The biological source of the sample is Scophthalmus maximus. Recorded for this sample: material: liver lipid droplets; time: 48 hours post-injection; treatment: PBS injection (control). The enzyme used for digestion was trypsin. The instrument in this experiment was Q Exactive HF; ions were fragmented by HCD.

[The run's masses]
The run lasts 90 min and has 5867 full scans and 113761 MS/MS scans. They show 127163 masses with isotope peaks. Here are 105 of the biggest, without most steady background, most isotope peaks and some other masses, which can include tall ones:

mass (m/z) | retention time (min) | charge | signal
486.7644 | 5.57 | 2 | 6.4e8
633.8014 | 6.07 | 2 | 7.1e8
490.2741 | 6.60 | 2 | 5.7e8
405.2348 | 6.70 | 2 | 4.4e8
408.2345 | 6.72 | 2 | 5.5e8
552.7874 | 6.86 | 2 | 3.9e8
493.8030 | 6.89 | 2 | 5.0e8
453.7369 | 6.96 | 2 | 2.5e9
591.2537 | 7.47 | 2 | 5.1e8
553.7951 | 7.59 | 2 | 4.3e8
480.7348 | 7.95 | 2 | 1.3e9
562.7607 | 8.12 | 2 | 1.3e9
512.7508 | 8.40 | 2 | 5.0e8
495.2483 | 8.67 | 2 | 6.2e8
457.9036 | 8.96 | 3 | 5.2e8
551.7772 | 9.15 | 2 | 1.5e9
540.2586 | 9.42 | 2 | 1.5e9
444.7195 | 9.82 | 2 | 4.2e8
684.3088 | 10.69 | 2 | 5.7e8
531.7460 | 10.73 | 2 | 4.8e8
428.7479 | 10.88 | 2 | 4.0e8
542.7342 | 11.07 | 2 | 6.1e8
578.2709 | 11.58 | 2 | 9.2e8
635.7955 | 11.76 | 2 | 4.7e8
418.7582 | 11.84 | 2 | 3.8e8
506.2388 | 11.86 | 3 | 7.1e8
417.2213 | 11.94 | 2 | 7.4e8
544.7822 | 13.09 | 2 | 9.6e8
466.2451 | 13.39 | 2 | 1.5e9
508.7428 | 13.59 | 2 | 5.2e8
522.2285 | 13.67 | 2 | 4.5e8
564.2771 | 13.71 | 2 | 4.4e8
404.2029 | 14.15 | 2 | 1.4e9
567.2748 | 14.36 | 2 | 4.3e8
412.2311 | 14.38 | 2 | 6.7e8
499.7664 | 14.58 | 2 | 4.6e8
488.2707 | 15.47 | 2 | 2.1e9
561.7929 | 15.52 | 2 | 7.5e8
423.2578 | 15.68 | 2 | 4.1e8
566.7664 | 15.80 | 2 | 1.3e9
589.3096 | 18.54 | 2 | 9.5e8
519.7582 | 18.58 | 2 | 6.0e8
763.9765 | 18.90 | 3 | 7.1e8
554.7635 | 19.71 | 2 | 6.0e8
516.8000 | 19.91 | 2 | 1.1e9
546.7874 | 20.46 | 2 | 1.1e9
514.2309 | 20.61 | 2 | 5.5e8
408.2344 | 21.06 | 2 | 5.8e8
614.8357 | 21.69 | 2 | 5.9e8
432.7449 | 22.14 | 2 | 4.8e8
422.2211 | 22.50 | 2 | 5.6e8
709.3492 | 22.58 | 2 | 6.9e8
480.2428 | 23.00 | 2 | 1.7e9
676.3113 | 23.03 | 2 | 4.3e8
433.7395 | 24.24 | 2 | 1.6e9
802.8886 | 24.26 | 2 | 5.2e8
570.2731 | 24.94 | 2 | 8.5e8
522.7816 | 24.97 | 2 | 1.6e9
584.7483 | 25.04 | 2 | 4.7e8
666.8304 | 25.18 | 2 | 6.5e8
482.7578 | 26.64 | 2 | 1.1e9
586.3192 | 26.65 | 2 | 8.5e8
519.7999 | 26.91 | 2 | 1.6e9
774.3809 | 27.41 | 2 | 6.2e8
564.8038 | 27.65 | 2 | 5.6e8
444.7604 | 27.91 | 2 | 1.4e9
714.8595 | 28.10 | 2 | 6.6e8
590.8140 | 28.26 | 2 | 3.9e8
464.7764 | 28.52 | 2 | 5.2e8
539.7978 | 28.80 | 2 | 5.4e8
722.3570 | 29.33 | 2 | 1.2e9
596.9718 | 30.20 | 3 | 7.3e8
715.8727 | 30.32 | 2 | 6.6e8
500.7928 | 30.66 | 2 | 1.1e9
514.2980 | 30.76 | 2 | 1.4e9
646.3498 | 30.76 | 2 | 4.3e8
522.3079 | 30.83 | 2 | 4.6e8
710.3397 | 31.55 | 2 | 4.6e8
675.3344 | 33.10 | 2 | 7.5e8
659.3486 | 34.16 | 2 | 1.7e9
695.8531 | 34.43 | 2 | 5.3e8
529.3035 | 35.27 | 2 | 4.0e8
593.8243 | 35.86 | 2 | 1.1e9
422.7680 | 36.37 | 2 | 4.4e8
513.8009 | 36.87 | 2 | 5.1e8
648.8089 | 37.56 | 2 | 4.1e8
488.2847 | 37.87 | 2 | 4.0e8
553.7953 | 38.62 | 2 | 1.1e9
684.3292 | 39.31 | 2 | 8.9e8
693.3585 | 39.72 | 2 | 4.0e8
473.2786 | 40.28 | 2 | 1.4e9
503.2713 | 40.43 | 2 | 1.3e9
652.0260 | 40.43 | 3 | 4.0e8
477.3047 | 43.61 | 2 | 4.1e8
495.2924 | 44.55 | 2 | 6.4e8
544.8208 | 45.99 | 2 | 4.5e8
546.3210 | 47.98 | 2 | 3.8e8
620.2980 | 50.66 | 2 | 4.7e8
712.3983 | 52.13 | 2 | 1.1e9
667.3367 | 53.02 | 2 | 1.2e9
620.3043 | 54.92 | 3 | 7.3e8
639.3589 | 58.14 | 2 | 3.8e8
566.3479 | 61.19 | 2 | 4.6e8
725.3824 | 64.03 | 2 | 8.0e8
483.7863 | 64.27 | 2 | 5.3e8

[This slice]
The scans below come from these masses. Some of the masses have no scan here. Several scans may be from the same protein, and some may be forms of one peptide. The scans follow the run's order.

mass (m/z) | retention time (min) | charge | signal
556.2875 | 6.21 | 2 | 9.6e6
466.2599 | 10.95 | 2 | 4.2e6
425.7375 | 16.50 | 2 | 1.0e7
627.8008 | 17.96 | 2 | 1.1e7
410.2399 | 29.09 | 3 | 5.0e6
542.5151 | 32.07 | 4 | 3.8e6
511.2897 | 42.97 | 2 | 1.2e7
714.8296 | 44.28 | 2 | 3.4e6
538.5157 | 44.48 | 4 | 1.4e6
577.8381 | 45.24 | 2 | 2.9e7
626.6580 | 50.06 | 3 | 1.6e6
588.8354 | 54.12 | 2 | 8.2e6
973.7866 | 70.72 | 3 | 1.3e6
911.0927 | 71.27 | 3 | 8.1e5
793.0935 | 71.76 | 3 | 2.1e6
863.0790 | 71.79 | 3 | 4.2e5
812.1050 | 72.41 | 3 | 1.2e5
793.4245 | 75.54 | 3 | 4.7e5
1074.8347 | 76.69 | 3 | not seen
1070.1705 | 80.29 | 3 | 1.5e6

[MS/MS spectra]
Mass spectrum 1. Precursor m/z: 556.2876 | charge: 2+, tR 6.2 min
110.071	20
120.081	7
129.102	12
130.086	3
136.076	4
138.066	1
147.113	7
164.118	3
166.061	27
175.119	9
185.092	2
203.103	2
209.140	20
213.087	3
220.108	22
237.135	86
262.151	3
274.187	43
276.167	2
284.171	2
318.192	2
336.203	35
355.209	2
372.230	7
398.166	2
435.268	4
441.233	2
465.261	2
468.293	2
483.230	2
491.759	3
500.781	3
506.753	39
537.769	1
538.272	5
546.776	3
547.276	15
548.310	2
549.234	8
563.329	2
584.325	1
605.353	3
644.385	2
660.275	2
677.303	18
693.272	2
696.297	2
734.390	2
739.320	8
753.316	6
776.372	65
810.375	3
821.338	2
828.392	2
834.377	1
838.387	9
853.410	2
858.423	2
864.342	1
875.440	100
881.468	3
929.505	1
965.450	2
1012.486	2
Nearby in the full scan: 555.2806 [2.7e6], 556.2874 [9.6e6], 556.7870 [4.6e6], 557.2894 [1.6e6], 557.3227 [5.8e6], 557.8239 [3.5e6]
Ion assignments:
y1	175.12
y2	274.19
y5	677.30
y6	776.37
y7	875.44
y8^2	506.75
b2	237.14
b3	336.20
b4	435.27
b5	563.33
b7	838.39
y5-17	660.28
b3-18	318.19
a2	209.14
immonium H	110.07
Proposed peptides: {"VHVVQC[Carbamidomethyl]DVR": "almost certain"}

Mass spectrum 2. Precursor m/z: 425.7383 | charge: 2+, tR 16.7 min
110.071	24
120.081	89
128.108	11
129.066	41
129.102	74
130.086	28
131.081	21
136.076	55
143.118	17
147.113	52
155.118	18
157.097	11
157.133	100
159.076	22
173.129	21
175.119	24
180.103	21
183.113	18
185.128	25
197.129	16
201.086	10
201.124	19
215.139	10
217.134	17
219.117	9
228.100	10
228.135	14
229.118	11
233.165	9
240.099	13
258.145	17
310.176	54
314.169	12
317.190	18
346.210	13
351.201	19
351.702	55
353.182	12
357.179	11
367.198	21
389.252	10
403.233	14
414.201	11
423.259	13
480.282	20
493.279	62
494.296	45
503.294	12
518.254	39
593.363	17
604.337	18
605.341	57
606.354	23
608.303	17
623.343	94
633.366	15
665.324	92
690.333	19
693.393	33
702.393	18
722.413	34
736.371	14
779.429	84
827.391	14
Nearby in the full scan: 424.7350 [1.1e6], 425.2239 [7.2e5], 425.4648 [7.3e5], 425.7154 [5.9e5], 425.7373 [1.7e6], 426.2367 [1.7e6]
Ion assignments:
y1	147.11
y2	310.18
y3	423.26
y4	494.30
y5	623.34
y6	722.41
y7	779.43
b2	129.07
b3	228.14
b4	357.18
y1-18	129.10
y1-17	130.09
EAL internal	314.17
immonium Y	136.08
Proposed peptides: {"AGVEALYK": "almost certain"}

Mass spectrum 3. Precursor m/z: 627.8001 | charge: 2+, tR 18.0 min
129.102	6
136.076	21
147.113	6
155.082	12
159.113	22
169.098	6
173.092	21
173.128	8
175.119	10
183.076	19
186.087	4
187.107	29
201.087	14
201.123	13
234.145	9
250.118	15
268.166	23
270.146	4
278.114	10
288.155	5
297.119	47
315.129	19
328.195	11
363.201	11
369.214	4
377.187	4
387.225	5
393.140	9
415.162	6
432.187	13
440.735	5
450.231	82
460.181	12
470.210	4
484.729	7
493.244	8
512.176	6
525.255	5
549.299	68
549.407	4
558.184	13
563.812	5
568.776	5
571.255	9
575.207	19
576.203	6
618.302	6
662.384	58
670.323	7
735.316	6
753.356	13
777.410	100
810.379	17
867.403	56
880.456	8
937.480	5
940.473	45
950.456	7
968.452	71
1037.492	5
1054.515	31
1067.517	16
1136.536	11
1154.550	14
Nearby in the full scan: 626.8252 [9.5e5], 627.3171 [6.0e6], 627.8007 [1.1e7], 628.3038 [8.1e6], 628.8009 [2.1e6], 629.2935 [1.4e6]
Ion assignments:
y1	175.12
y3	363.20
y4	450.23
y5	549.30
y6	662.38
y7	777.41
y8	940.47
y9	1054.52
b2	201.09
b3	315.13
y9-17	1037.49
b2-18	183.08
b3-18	297.12
b4-18	460.18
b5-18	575.21
a2	173.09
AN internal	186.09
NY-28 internal	250.12
NY internal	278.11
NYD internal	393.14
immonium Y	136.08
Proposed peptides: {"EANYDLVSSTR": "almost certain"}
Likely interfering peptide: VSVTGGPYC[Carbamidomethyl]VSK, 2+, precursor 627.31. Ions: y1 147.11, b2 187.11, y2 234.15, b4 387.23, y4 493.24, y6 753.36, y7 810.38, y8 867.40, y9 968.45, y10 1067.52, y11 1154.55

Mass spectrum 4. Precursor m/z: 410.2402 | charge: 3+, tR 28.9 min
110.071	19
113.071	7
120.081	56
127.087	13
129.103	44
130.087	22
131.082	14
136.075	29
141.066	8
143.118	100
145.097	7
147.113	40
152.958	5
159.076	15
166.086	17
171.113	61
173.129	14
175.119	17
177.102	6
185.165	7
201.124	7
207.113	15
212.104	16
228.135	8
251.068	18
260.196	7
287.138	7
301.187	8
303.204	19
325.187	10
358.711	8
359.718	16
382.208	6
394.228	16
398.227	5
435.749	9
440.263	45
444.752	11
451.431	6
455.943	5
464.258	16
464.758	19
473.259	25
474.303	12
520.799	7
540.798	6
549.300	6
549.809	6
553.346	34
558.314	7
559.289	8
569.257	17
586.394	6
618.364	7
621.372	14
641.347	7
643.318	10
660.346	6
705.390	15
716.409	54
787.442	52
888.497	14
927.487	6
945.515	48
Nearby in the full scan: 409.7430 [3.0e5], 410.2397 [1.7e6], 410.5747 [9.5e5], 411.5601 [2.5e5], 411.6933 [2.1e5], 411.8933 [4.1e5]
Ion assignments:
y1	147.11
y3	303.20
y4	440.26
y5	553.35
y6	716.41
y6^2	358.71
y7	787.44
y7^2	394.23
y8	888.50
y8^2	444.75
y9	945.52
y9^2	473.26
y11^2	558.31
b2	171.11
y1-18	129.10
y1-17	130.09
y8-18^2	435.75
y9-18^2	464.26
y10-18^2	520.80
a2	143.12
GT-28 internal	131.08
GT-18 internal	141.07
GT internal	159.08
GLG internal	228.14
immonium H	110.07
immonium Y	136.08
Proposed peptides: {"LGLGTAYIHGVK": "almost certain"}

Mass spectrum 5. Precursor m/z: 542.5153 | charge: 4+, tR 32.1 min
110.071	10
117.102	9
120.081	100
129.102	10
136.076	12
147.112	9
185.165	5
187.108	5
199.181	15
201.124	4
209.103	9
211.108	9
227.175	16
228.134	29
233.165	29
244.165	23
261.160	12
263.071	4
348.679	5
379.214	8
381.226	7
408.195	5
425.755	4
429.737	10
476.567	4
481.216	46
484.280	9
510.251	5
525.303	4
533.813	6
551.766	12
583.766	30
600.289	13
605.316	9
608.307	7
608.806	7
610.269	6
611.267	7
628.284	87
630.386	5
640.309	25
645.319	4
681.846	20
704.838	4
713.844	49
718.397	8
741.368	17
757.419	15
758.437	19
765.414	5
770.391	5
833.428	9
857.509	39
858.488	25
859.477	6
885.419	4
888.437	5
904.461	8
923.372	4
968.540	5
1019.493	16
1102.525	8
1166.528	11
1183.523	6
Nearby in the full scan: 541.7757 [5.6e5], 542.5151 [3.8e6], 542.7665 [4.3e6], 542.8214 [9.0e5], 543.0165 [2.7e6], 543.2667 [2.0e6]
Ion assignments:
y1	147.11
y2	244.17
y3	381.23
y5	605.32
y6	718.40
y7	833.43
y8	904.46
y9	1019.49
y9^2	510.25
y10	1166.53
y10^2	583.77
y11^2	640.31
y12^2	713.84
y13^2	770.39
b2	209.10
b5	481.22
b6	628.28
b7	741.37
b8	888.44
y1-18	129.10
y10-64	1102.53
y10-64^2	551.77
y11-64^2	608.31
y12-64^2	681.85
y12-18^2	704.84
b6-18	610.27
a6	600.29
LS internal	201.12
FI-28 internal	233.17
FI internal	261.16
M[Oxidation]D internal	263.07
FIM[Oxidation] internal	408.20
immonium H	110.07
immonium F	120.08
y11-64^2 M+1	608.81
Proposed peptides: {"HATGNFIFIM[Oxidation]DADLSHHPK": "almost certain"}

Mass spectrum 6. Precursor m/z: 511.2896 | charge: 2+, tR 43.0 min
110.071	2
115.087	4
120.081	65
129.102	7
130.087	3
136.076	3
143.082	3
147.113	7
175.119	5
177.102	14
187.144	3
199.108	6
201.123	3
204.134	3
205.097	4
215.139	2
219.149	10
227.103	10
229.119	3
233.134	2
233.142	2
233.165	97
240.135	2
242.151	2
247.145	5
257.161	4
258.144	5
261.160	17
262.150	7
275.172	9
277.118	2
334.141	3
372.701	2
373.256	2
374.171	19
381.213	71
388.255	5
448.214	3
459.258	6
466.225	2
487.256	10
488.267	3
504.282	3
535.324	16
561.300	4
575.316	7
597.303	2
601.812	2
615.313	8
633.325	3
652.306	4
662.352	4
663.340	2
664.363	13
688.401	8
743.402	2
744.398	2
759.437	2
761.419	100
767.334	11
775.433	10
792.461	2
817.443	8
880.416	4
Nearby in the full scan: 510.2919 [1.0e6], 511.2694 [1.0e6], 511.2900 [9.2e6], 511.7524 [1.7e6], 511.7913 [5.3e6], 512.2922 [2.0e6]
Ion assignments:
y1	147.11
y2	275.17
y3	388.26
y4	535.32
y5	664.36
y6	761.42
y6^2	381.21
b2	261.16
b4	487.26
y1-18	129.10
y1-17	130.09
y2-18	257.16
y2-17	258.14
y6-18	743.40
y6-17	744.40
y6-17^2	372.70
a2	233.17
a4	459.26
PE-28 internal	199.11
PE internal	227.10
IQ internal	242.15
EF internal	277.12
PEF internal	374.17
PEFIQ internal	615.31
immonium F	120.08
Proposed peptides: {"FIPEFIQK": "almost certain"}

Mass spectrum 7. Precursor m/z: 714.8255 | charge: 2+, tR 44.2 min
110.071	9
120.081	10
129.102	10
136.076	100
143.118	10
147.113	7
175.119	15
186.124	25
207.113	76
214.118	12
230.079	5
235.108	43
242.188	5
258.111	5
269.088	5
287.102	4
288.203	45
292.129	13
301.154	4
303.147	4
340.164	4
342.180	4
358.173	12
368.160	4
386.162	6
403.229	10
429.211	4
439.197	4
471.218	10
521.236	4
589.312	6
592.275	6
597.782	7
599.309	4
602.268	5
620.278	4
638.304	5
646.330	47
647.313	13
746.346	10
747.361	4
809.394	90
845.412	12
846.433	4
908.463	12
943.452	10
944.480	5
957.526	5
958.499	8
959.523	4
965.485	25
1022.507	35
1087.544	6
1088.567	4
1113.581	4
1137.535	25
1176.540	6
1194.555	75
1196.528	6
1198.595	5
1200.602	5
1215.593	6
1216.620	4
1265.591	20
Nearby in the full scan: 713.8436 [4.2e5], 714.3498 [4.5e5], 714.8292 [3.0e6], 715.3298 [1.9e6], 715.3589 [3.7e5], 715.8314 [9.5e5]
Ion assignments:
y1	175.12
y2	288.20
y3	403.23
y4	589.31
y5	646.33
y6	809.39
y7	908.46
y8	965.49
y9	1022.51
y10	1137.54
y11	1194.56
y11^2	597.78
y12	1265.59
b2	235.11
b3	292.13
y11-18	1176.54
a2	207.11
GGV internal	214.12
GN[Deamidated]G internal	230.08
immonium Y	136.08
Proposed peptides: {"YAGN[Deamidated]GGVYGWDLR": "highly likely"}

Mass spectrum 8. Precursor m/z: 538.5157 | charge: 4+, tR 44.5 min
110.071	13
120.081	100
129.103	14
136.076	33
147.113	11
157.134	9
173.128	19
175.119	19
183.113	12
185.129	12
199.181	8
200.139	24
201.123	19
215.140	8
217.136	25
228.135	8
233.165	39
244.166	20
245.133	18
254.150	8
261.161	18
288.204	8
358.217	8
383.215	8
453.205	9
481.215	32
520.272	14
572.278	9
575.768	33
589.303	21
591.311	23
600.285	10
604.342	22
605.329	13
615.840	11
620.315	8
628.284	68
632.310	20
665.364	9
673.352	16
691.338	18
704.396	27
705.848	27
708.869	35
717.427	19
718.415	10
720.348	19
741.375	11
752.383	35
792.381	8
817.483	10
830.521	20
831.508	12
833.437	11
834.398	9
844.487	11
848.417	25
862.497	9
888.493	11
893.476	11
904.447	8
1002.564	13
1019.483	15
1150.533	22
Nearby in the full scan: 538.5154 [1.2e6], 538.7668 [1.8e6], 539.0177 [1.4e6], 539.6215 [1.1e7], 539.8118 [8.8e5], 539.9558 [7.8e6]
Compared with scan 5, the neutral mass is about 16.00 Da lighter. Recurring here: scan 5's b5, b6, b7, y1, y2, y7 and y9. Shifted by that mass, divided by the ion's charge: scan 5's y10 to 1150.53, y10^2 to 575.77, y11^2 to 632.31, y12^2 to 705.85.
Ion assignments:
y1	147.11
y2	244.17
y7	833.44
y9	1019.48
y10	1150.53
y10^2	575.77
y11^2	632.31
y12^2	705.85
b5	481.22
b6	628.28
b7	741.38
y1-18	129.10
a6	600.29
immonium H	110.07
immonium F	120.08
Proposed peptides: {"HATGNFIFIMDADLSHHPK": "almost certain"}

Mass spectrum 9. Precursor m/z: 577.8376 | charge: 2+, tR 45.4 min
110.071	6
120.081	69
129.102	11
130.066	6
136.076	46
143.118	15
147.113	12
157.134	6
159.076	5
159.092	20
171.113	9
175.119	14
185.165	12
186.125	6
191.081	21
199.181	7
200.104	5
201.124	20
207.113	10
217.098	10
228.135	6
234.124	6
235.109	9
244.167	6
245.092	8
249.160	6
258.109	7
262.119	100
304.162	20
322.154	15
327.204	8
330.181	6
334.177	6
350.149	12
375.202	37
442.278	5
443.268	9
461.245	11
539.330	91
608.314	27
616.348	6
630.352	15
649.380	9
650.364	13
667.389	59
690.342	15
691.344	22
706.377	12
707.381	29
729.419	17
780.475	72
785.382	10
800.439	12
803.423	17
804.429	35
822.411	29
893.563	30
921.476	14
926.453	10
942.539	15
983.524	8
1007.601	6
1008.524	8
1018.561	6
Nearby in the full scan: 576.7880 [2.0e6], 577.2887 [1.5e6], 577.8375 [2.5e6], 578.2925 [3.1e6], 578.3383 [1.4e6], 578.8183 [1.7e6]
Ion assignments:
y1	175.12
y4	442.28
y5	539.33
y6	667.39
y7	780.48
y8	893.56
y9	1007.60
b2	262.12
b3	375.20
b5	616.35
y6-17	650.36
b2-17	245.09
a2	234.12
NI internal	228.14
immonium F	120.08
Proposed peptides: {"FNIIQPGPIR": "almost certain"}
Likely interfering peptide: FSVDVFGQTR, 2+, precursor 578.29. Ions: b2 235.11, b3 334.18, y4 461.25, y5 608.31, y6 707.38, y7 822.41, y8 921.48

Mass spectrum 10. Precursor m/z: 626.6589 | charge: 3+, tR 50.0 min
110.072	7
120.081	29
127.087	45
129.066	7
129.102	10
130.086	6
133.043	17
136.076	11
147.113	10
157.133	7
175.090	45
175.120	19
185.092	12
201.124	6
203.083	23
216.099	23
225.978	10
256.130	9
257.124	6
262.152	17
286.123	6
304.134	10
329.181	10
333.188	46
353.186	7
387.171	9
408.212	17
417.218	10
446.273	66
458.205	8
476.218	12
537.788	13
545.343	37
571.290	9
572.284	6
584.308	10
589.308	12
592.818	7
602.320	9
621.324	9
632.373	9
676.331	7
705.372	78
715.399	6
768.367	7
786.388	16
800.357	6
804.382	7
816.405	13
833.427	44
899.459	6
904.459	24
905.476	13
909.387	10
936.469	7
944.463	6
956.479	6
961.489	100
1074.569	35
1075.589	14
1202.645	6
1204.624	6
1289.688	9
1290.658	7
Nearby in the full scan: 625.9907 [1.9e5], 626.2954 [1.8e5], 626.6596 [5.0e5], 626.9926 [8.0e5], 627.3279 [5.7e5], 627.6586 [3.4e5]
Ion assignments:
y1	175.12
y2	262.15
y3	333.19
y4	446.27
y5	545.34
y6	705.37
y6^2	353.19
y7	833.43
y7^2	417.22
y8	904.46
y9	961.49
y10	1074.57
y10^2	537.79
y11	1202.65
y12	1289.69
b2	203.08
b3	304.13
b5	476.22
b6	589.31
b7	676.33
b8	804.38
y7-17	816.41
y7-18^2	408.21
y9-17	944.46
y11-18^2	592.82
b3-18	286.12
b4-18	387.17
b5-18	458.21
b6-18	571.29
b8-18	786.39
b9-18	899.46
b10-18	956.48
a2	175.09
GA internal	129.07
LS internal	201.12
SQ internal	216.10
GAQ internal	257.12
LSQ internal	329.18
immonium C(cam)	133.04
Proposed peptides: {"AMTTALSQLGAQC[Carbamidomethyl]VIASR": "almost certain"}

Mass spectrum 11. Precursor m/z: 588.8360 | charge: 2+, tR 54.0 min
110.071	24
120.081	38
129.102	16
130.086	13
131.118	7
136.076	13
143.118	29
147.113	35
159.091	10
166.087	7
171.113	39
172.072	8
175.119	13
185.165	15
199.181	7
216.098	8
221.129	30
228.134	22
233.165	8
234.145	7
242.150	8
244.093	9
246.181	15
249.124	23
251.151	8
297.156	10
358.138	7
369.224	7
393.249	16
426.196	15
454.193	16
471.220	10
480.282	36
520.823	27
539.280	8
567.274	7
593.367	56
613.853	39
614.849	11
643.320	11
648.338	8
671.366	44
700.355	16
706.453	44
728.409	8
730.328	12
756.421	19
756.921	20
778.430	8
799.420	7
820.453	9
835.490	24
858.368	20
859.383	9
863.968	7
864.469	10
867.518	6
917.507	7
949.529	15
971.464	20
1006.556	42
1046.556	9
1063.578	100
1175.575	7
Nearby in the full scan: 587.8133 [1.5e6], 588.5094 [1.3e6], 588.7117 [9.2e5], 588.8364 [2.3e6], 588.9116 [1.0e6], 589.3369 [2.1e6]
Ion assignments:
y1	147.11
y2	246.18
y3	393.25
y4	480.28
y5	593.37
y6	706.45
y7	835.49
y8	949.53
y9	1006.56
y10	1063.58
b2	171.11
b3	228.13
b5	471.22
y1-18	129.10
y1-17	130.09
y10-17	1046.56
b5-17	454.19
b6-17	567.27
a2	143.12
GN internal	172.07
NE-28 internal	216.10
NE internal	244.09
GGNE internal	358.14
immonium F	120.08
Proposed peptides: {"LGGNEILSFVK": "almost certain"}

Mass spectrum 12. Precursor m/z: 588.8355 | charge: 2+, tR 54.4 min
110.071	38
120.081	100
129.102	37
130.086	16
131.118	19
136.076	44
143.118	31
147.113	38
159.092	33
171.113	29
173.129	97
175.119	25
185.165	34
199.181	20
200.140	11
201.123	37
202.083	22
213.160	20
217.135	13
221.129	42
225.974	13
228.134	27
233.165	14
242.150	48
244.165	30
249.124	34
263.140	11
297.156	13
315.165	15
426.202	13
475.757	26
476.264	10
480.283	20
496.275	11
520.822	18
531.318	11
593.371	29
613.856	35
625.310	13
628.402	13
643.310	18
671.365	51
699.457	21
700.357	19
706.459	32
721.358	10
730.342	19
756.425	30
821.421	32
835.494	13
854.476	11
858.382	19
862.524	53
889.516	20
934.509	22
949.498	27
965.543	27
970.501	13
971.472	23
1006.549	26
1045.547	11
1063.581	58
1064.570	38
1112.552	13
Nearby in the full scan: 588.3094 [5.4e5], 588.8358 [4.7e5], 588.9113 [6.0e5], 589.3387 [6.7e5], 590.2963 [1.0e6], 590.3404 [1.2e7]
Same precursor as scan 11 and at about the same time. The peaks in common include that scan's b3, y1, y4, y5, y6, y7, y9 and y10.
Ion assignments:
y1	147.11
y4	480.28
y5	593.37
y6	706.46
y7	835.49
y9	1006.55
y10	1063.58
b2	171.11
b3	228.13
y1-18	129.10
y1-17	130.09
a2	143.12
a3	200.14
immonium F	120.08
Proposed peptides: {"LGGNEILSFVK": "almost certain"}

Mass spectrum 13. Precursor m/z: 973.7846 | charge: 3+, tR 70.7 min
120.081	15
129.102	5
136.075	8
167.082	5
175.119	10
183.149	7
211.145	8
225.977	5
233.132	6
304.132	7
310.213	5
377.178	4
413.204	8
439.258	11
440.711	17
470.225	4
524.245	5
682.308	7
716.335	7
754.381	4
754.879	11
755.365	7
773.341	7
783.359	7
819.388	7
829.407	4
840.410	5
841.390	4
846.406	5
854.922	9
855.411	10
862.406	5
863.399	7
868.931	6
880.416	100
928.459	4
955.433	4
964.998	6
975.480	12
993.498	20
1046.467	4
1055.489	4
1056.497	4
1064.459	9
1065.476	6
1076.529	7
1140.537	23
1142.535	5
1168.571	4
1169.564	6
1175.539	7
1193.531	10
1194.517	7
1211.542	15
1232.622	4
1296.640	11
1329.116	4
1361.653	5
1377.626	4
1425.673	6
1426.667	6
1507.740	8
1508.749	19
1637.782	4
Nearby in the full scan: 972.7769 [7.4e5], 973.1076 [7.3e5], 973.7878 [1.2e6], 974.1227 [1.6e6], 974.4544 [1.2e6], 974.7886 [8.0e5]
Ion assignments:
y1	175.12
y3	377.18
y4	524.25
y6	682.31
y7	783.36
y8	880.42
y8^2	440.71
y9	993.50
y10	1140.54
y12	1296.64
y13	1425.67
y16^2	854.92
y17^2	928.46
b9	773.34
b12	1064.46
b13	1211.54
y8-18	862.41
y8-17	863.40
y9-18	975.48
y12-64	1232.62
y14-17	1507.74
y16-17^2	846.41
y20-17^2	1065.48
b12-18	1046.47
b13-18	1193.53
b13-17	1194.52
b15-18	1377.63
LP-28 internal	183.15
LP internal	211.15
GVM[Oxidation] internal	304.13
PSVE internal	413.20
PSVEG internal	470.23
immonium F	120.08
y13 M+1	1426.67
Proposed peptides: {"STSGSGPAQSGFFPSVEGVM[Oxidation]LPTGTFSDR": "highly likely"}

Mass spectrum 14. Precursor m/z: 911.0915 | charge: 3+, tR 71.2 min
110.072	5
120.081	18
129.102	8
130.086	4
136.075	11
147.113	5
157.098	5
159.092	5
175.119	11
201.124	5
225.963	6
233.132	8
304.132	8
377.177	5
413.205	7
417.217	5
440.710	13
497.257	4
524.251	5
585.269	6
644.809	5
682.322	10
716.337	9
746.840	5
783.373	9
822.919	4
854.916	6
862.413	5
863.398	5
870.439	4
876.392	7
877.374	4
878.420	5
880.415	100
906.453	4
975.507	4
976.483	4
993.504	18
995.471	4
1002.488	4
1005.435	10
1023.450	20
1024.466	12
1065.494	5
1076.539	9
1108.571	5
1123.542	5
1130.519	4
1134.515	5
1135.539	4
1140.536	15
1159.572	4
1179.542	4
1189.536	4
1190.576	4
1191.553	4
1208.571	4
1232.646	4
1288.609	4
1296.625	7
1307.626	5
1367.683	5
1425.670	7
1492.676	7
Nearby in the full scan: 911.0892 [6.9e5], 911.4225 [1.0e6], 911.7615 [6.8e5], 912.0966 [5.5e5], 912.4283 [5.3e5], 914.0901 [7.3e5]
Relative to scan 13, this peptide measures about 188.08 Da lighter. Recurring here: that scan's y7, y8, y8^2, y9, y10, y12, y13 and y16^2. Moved by the same mass: that scan's b9 to 585.27 (b7 here), b12 to 876.39 (b10 here), b13 to 1023.45 (b11 here).
Ion assignments:
y1	175.12
y3	377.18
y4	524.25
y6	682.32
y7	783.37
y8	880.42
y8^2	440.71
y9	993.50
y9^2	497.26
y10	1140.54
y12	1296.63
y13	1425.67
y16^2	854.92
b7	585.27
b10	876.39
b11	1023.45
b16	1492.68
y8-18	862.41
y8-17	863.40
y9-18	975.51
y9-17	976.48
y10-64	1076.54
y16-64^2	822.92
y20-17^2	1065.49
b11-18	1005.44
b13-18	1189.54
b14-18	1288.61
GV-28 internal	129.10
GV internal	157.10
GVM[Oxidation] internal	304.13
PSVE internal	413.21
GVM[Oxidation]L internal	417.22
immonium F	120.08
Proposed peptides: {"SGSGPAQSGFFPSVEGVM[Oxidation]LPTGTFSDR": "almost certain"}

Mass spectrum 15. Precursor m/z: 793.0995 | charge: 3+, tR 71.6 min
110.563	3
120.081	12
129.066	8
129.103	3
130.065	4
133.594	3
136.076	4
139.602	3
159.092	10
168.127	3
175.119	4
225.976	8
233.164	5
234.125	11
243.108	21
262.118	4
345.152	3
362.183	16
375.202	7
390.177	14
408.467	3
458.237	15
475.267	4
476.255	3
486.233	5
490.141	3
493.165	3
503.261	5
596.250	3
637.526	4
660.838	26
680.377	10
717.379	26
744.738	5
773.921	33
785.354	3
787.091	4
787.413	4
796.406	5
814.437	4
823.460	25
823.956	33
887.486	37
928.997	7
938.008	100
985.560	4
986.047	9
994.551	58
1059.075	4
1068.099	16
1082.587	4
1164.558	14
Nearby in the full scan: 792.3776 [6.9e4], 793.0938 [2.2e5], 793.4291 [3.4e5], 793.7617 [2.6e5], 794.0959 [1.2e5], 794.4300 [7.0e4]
Ion assignments:
y1	175.12
y6	680.38
y11	1164.56
y12^2	660.84
y13^2	717.38
y14^2	773.92
y15^2	823.46
y16^2	887.49
y17^2	938.01
y18^2	994.55
b2	129.07
b3	243.11
b4	390.18
b5	503.26
y17-18^2	929.00
y18-17^2	986.05
y19-18^2	1059.08
b5-17	486.23
a4	362.18
a5	475.27
precursor-18^3	787.09
precursor-17^3	787.41
NF-28 internal	234.13
NF internal	262.12
NFL internal	375.20
immonium F	120.08
y15^2 M+1	823.96
Proposed peptides: {"GANFLTQVLLRPNASDLTGSFR": "highly likely"}

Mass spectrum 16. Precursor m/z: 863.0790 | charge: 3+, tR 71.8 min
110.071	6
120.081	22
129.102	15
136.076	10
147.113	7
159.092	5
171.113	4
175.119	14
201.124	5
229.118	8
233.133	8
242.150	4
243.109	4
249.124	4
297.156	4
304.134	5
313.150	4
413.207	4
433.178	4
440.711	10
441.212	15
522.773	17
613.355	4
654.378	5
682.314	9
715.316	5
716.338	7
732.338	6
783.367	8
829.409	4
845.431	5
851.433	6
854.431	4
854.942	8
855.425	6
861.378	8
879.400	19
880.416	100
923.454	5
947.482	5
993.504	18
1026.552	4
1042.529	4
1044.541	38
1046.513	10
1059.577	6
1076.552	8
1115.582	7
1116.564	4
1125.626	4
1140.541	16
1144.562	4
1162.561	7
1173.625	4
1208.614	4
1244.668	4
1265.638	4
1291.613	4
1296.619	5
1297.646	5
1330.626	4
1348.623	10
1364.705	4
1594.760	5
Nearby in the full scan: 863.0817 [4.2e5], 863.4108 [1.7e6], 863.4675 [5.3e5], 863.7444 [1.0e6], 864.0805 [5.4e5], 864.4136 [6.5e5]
Compared with scan 14, this peptide measures about 144.04 Da lighter. The peaks in common include scan 14's y1, y6, y7, y8, y8^2, y9, y10 and y12. Moved by the same mass: that scan's b10 to 732.34 (b8 here), b11 to 879.40 (b9 here), b16 to 1348.62 (b14 here).
Ion assignments:
y1	175.12
y6	682.31
y7	783.37
y8	880.42
y8^2	440.71
y9	993.50
y10	1140.54
y12	1296.62
b4	313.15
b5	441.21
b8	732.34
b9	879.40
b12	1162.56
b13	1291.61
b14	1348.62
y15-17	1594.76
b8-17	715.32
b9-18	861.38
b12-18	1144.56
b14-18	1330.63
VE-28 internal	201.12
VE internal	229.12
TF internal	249.12
PAQ internal	297.16
GVM[Oxidation] internal	304.13
PSVE internal	413.21
EGVM[Oxidation] internal	433.18
immonium F	120.08
Proposed peptides: {"SGPAQSGFFPSVEGVM[Oxidation]LPTGTFSDR": "almost certain"}

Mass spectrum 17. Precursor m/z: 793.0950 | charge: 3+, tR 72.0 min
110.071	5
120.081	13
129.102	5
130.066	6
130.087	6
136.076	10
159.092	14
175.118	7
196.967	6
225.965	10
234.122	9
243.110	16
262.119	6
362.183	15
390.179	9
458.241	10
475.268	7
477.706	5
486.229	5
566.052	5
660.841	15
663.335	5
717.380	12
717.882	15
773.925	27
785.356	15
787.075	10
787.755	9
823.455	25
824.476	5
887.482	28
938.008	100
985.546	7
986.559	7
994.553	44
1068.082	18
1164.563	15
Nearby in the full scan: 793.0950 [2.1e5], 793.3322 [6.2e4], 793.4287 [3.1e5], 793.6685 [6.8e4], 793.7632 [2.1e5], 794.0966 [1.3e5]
Same precursor as scan 15 and at about the same time. Shared peaks include that scan's y11, y12^2, y13^2, y14^2, y15^2, y16^2, y17^2 and y18^2.
Ion assignments:
y1	175.12
y11	1164.56
y12^2	660.84
y13^2	717.38
y14^2	773.93
y15^2	823.46
y16^2	887.48
y17^2	938.01
y18^2	994.55
y19^2	1068.08
b3	243.11
b4	390.18
y18-18^2	985.55
b5-17	486.23
a4	362.18
NF-28 internal	234.12
NF internal	262.12
immonium F	120.08
y13^2 M+1	717.88
Proposed peptides: {"GANFLTQVLLRPNASDLTGSFR": "highly likely"}

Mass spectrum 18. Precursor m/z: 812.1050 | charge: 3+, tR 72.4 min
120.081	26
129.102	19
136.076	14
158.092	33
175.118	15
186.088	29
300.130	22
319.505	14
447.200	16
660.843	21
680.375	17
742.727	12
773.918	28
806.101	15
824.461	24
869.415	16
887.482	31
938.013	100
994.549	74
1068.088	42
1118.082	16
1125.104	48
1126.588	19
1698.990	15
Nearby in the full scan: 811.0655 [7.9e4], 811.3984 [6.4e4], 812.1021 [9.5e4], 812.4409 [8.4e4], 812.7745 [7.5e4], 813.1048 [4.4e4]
Ion assignments:
y1	175.12
y6	680.38
y12^2	660.84
y14^2	773.92
y16^2	887.48
y17^2	938.01
y18^2	994.55
y19^2	1068.09
y20^2	1125.10
b2	186.09
b3	300.13
b4	447.20
a2	158.09
precursor-18^3	806.10
immonium F	120.08
Proposed peptides: {"[Carbamidomethyl]-GANFLTQVLLRPNASDLTGSFR": "less likely"}

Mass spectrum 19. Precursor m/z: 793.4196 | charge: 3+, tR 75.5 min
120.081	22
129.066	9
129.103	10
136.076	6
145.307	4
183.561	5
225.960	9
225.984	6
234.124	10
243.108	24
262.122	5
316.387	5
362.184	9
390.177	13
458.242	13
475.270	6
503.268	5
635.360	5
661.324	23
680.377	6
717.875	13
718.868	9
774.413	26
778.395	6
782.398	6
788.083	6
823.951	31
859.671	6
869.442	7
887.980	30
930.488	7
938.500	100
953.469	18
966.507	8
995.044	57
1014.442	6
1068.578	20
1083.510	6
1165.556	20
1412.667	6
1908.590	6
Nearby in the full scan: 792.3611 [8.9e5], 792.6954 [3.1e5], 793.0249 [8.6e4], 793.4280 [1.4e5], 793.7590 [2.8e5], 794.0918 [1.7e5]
Compared with scan 15, this peptide measures about 0.96 Da heavier. The peaks in common include that scan's b2, b3, b4, b5 and y6. Shifted by that mass, divided by the ion's charge: that scan's y12^2 to 661.32, y13^2 to 717.88, y14^2 to 774.41, y15^2 to 823.95, y16^2 to 887.98.
Ion assignments:
y6	680.38
y9	953.47
y11	1165.56
y12^2	661.32
y13^2	717.88
y14^2	774.41
y15^2	823.95
y16^2	887.98
y17^2	938.50
y18^2	995.04
y19^2	1068.58
b2	129.07
b3	243.11
b4	390.18
b5	503.27
a4	362.18
a5	475.27
immonium F	120.08
Proposed peptides: {"GANFLTQVLLRPN[Deamidated]ASDLTGSFR": "almost certain"}

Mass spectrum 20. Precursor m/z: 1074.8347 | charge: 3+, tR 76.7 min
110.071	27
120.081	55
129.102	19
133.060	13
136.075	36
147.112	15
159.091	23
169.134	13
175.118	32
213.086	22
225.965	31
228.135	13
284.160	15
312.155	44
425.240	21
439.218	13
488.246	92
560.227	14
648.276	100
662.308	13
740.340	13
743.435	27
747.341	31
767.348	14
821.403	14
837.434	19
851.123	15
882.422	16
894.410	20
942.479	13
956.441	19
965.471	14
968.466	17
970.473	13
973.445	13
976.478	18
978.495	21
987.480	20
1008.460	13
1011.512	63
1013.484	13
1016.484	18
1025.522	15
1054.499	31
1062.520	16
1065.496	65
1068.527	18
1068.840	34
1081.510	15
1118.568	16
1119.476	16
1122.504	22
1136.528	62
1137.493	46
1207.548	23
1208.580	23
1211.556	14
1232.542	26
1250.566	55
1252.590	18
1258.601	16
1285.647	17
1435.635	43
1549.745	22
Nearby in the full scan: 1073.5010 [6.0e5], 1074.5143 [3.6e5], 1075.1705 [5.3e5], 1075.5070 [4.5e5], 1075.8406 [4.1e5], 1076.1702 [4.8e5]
Ion assignments:
y1	175.12
y4	488.25
y5	648.28
y6	747.34
y7	894.41
y8	1008.46
y10	1136.53
y11	1207.55
y13	1435.64
y10-17	1119.48
b11-18	1232.54
precursor-18^3	1068.84
PDV internal	312.16
LPDV internal	425.24
immonium F	120.08
Proposed peptides: {"C[Carbamidomethyl]VDQM[Oxidation]ESLTGLPDVIINNAAGNFVC[Carbamidomethyl]PSER": "highly likely"}

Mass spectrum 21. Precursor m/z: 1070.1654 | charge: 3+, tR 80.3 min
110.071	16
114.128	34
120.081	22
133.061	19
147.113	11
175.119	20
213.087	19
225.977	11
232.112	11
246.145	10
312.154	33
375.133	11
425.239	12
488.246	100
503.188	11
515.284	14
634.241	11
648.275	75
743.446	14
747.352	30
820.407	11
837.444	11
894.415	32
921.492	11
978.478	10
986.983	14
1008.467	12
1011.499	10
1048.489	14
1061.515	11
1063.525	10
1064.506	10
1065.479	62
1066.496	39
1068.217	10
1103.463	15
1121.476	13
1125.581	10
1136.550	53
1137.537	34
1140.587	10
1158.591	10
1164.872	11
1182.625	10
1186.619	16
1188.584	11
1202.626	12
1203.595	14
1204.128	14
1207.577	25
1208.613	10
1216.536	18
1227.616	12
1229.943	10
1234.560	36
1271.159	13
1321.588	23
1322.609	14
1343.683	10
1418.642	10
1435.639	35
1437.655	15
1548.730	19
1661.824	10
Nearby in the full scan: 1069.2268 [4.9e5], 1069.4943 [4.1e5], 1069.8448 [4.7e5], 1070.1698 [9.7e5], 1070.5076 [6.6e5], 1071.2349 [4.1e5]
Ion assignments:
y1	175.12
y4	488.25
y5	648.28
y6	747.35
y7	894.42
y8	1008.47
y9	1065.48
y12	1321.59
y13	1435.64
y14	1548.73
y15	1661.82
y18^2	986.98
b3	375.13
b4	503.19
b5	634.24
b10	1121.48
b11	1234.56
y18-17^2	978.48
y20-17^2	1063.53
b10-18	1103.46
b11-18	1216.54
a2	232.11
PD internal	213.09
PDV internal	312.15
LPDV internal	425.24
immonium F	120.08
Proposed peptides: {"C[Carbamidomethyl]VDQMESLTGLPDVIINNAAGNFVC[Carbamidomethyl]PSER at M+2": "almost certain"}

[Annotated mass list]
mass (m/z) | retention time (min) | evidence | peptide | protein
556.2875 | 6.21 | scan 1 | VHVVQC[Carbamidomethyl]DVR | decr1
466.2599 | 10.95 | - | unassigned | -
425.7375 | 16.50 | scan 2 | AGVEALYK | decr1
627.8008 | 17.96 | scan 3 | EANYDLVSSTR | dpm1
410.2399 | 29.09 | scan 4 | LGLGTAYIHGVK | dpm1
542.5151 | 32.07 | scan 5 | HATGNFIFIM[Oxidation]DADLSHHPK | dpm1
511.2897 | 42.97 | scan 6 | FIPEFIQK | dpm1
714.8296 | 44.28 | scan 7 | YAGN[Deamidated]GGVYGWDLR | dpm1
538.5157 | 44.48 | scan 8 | HATGNFIFIMDADLSHHPK | dpm1
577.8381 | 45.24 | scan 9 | FNIIQPGPIR | decr1
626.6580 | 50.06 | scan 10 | AMTTALSQLGAQC[Carbamidomethyl]VIASR | decr1
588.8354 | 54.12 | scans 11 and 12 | LGGNEILSFVK | dpm1
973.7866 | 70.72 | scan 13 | STSGSGPAQSGFFPSVEGVM[Oxidation]LPTGTFSDR | decr1
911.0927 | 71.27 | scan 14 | SGSGPAQSGFFPSVEGVM[Oxidation]LPTGTFSDR | decr1
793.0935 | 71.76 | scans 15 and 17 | GANFLTQVLLRPNASDLTGSFR | dpm1
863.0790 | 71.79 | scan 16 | SGPAQSGFFPSVEGVM[Oxidation]LPTGTFSDR | decr1
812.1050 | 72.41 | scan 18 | [Carbamidomethyl]-GANFLTQVLLRPNASDLTGSFR (only a guess) | dpm1, if the peptide is right
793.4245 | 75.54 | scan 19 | GANFLTQVLLRPN[Deamidated]ASDLTGSFR | dpm1
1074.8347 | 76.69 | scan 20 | C[Carbamidomethyl]VDQM[Oxidation]ESLTGLPDVIINNAAGNFVC[Carbamidomethyl]PSER | decr1
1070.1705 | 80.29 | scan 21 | C[Carbamidomethyl]VDQMESLTGLPDVIINNAAGNFVC[Carbamidomethyl]PSER at M+2 | decr1

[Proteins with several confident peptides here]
- Scans 1, 2, 9, 10, 13, 14, 16, 20 and 21: 8 peptides of 2,4-dienoyl CoA reductase 1, mitochondrial (decr1, A0A8D3CHR9). These scans cover residues 31-59, 73-90, 110-118, 126-154, 214-221 and 234-243 of its 341 residues.
- Scans 3, 4, 5, 6, 7, 8, 11, 12, 15, 17 and 19: 7 peptides of Dolichol-phosphate mannosyltransferase subunit 1 (dpm1, A0A2U9C0I8). These scans cover residues 90-128, 131-154, 161-182 and 235-245 of its 254 residues. Scan 18 may belong here too.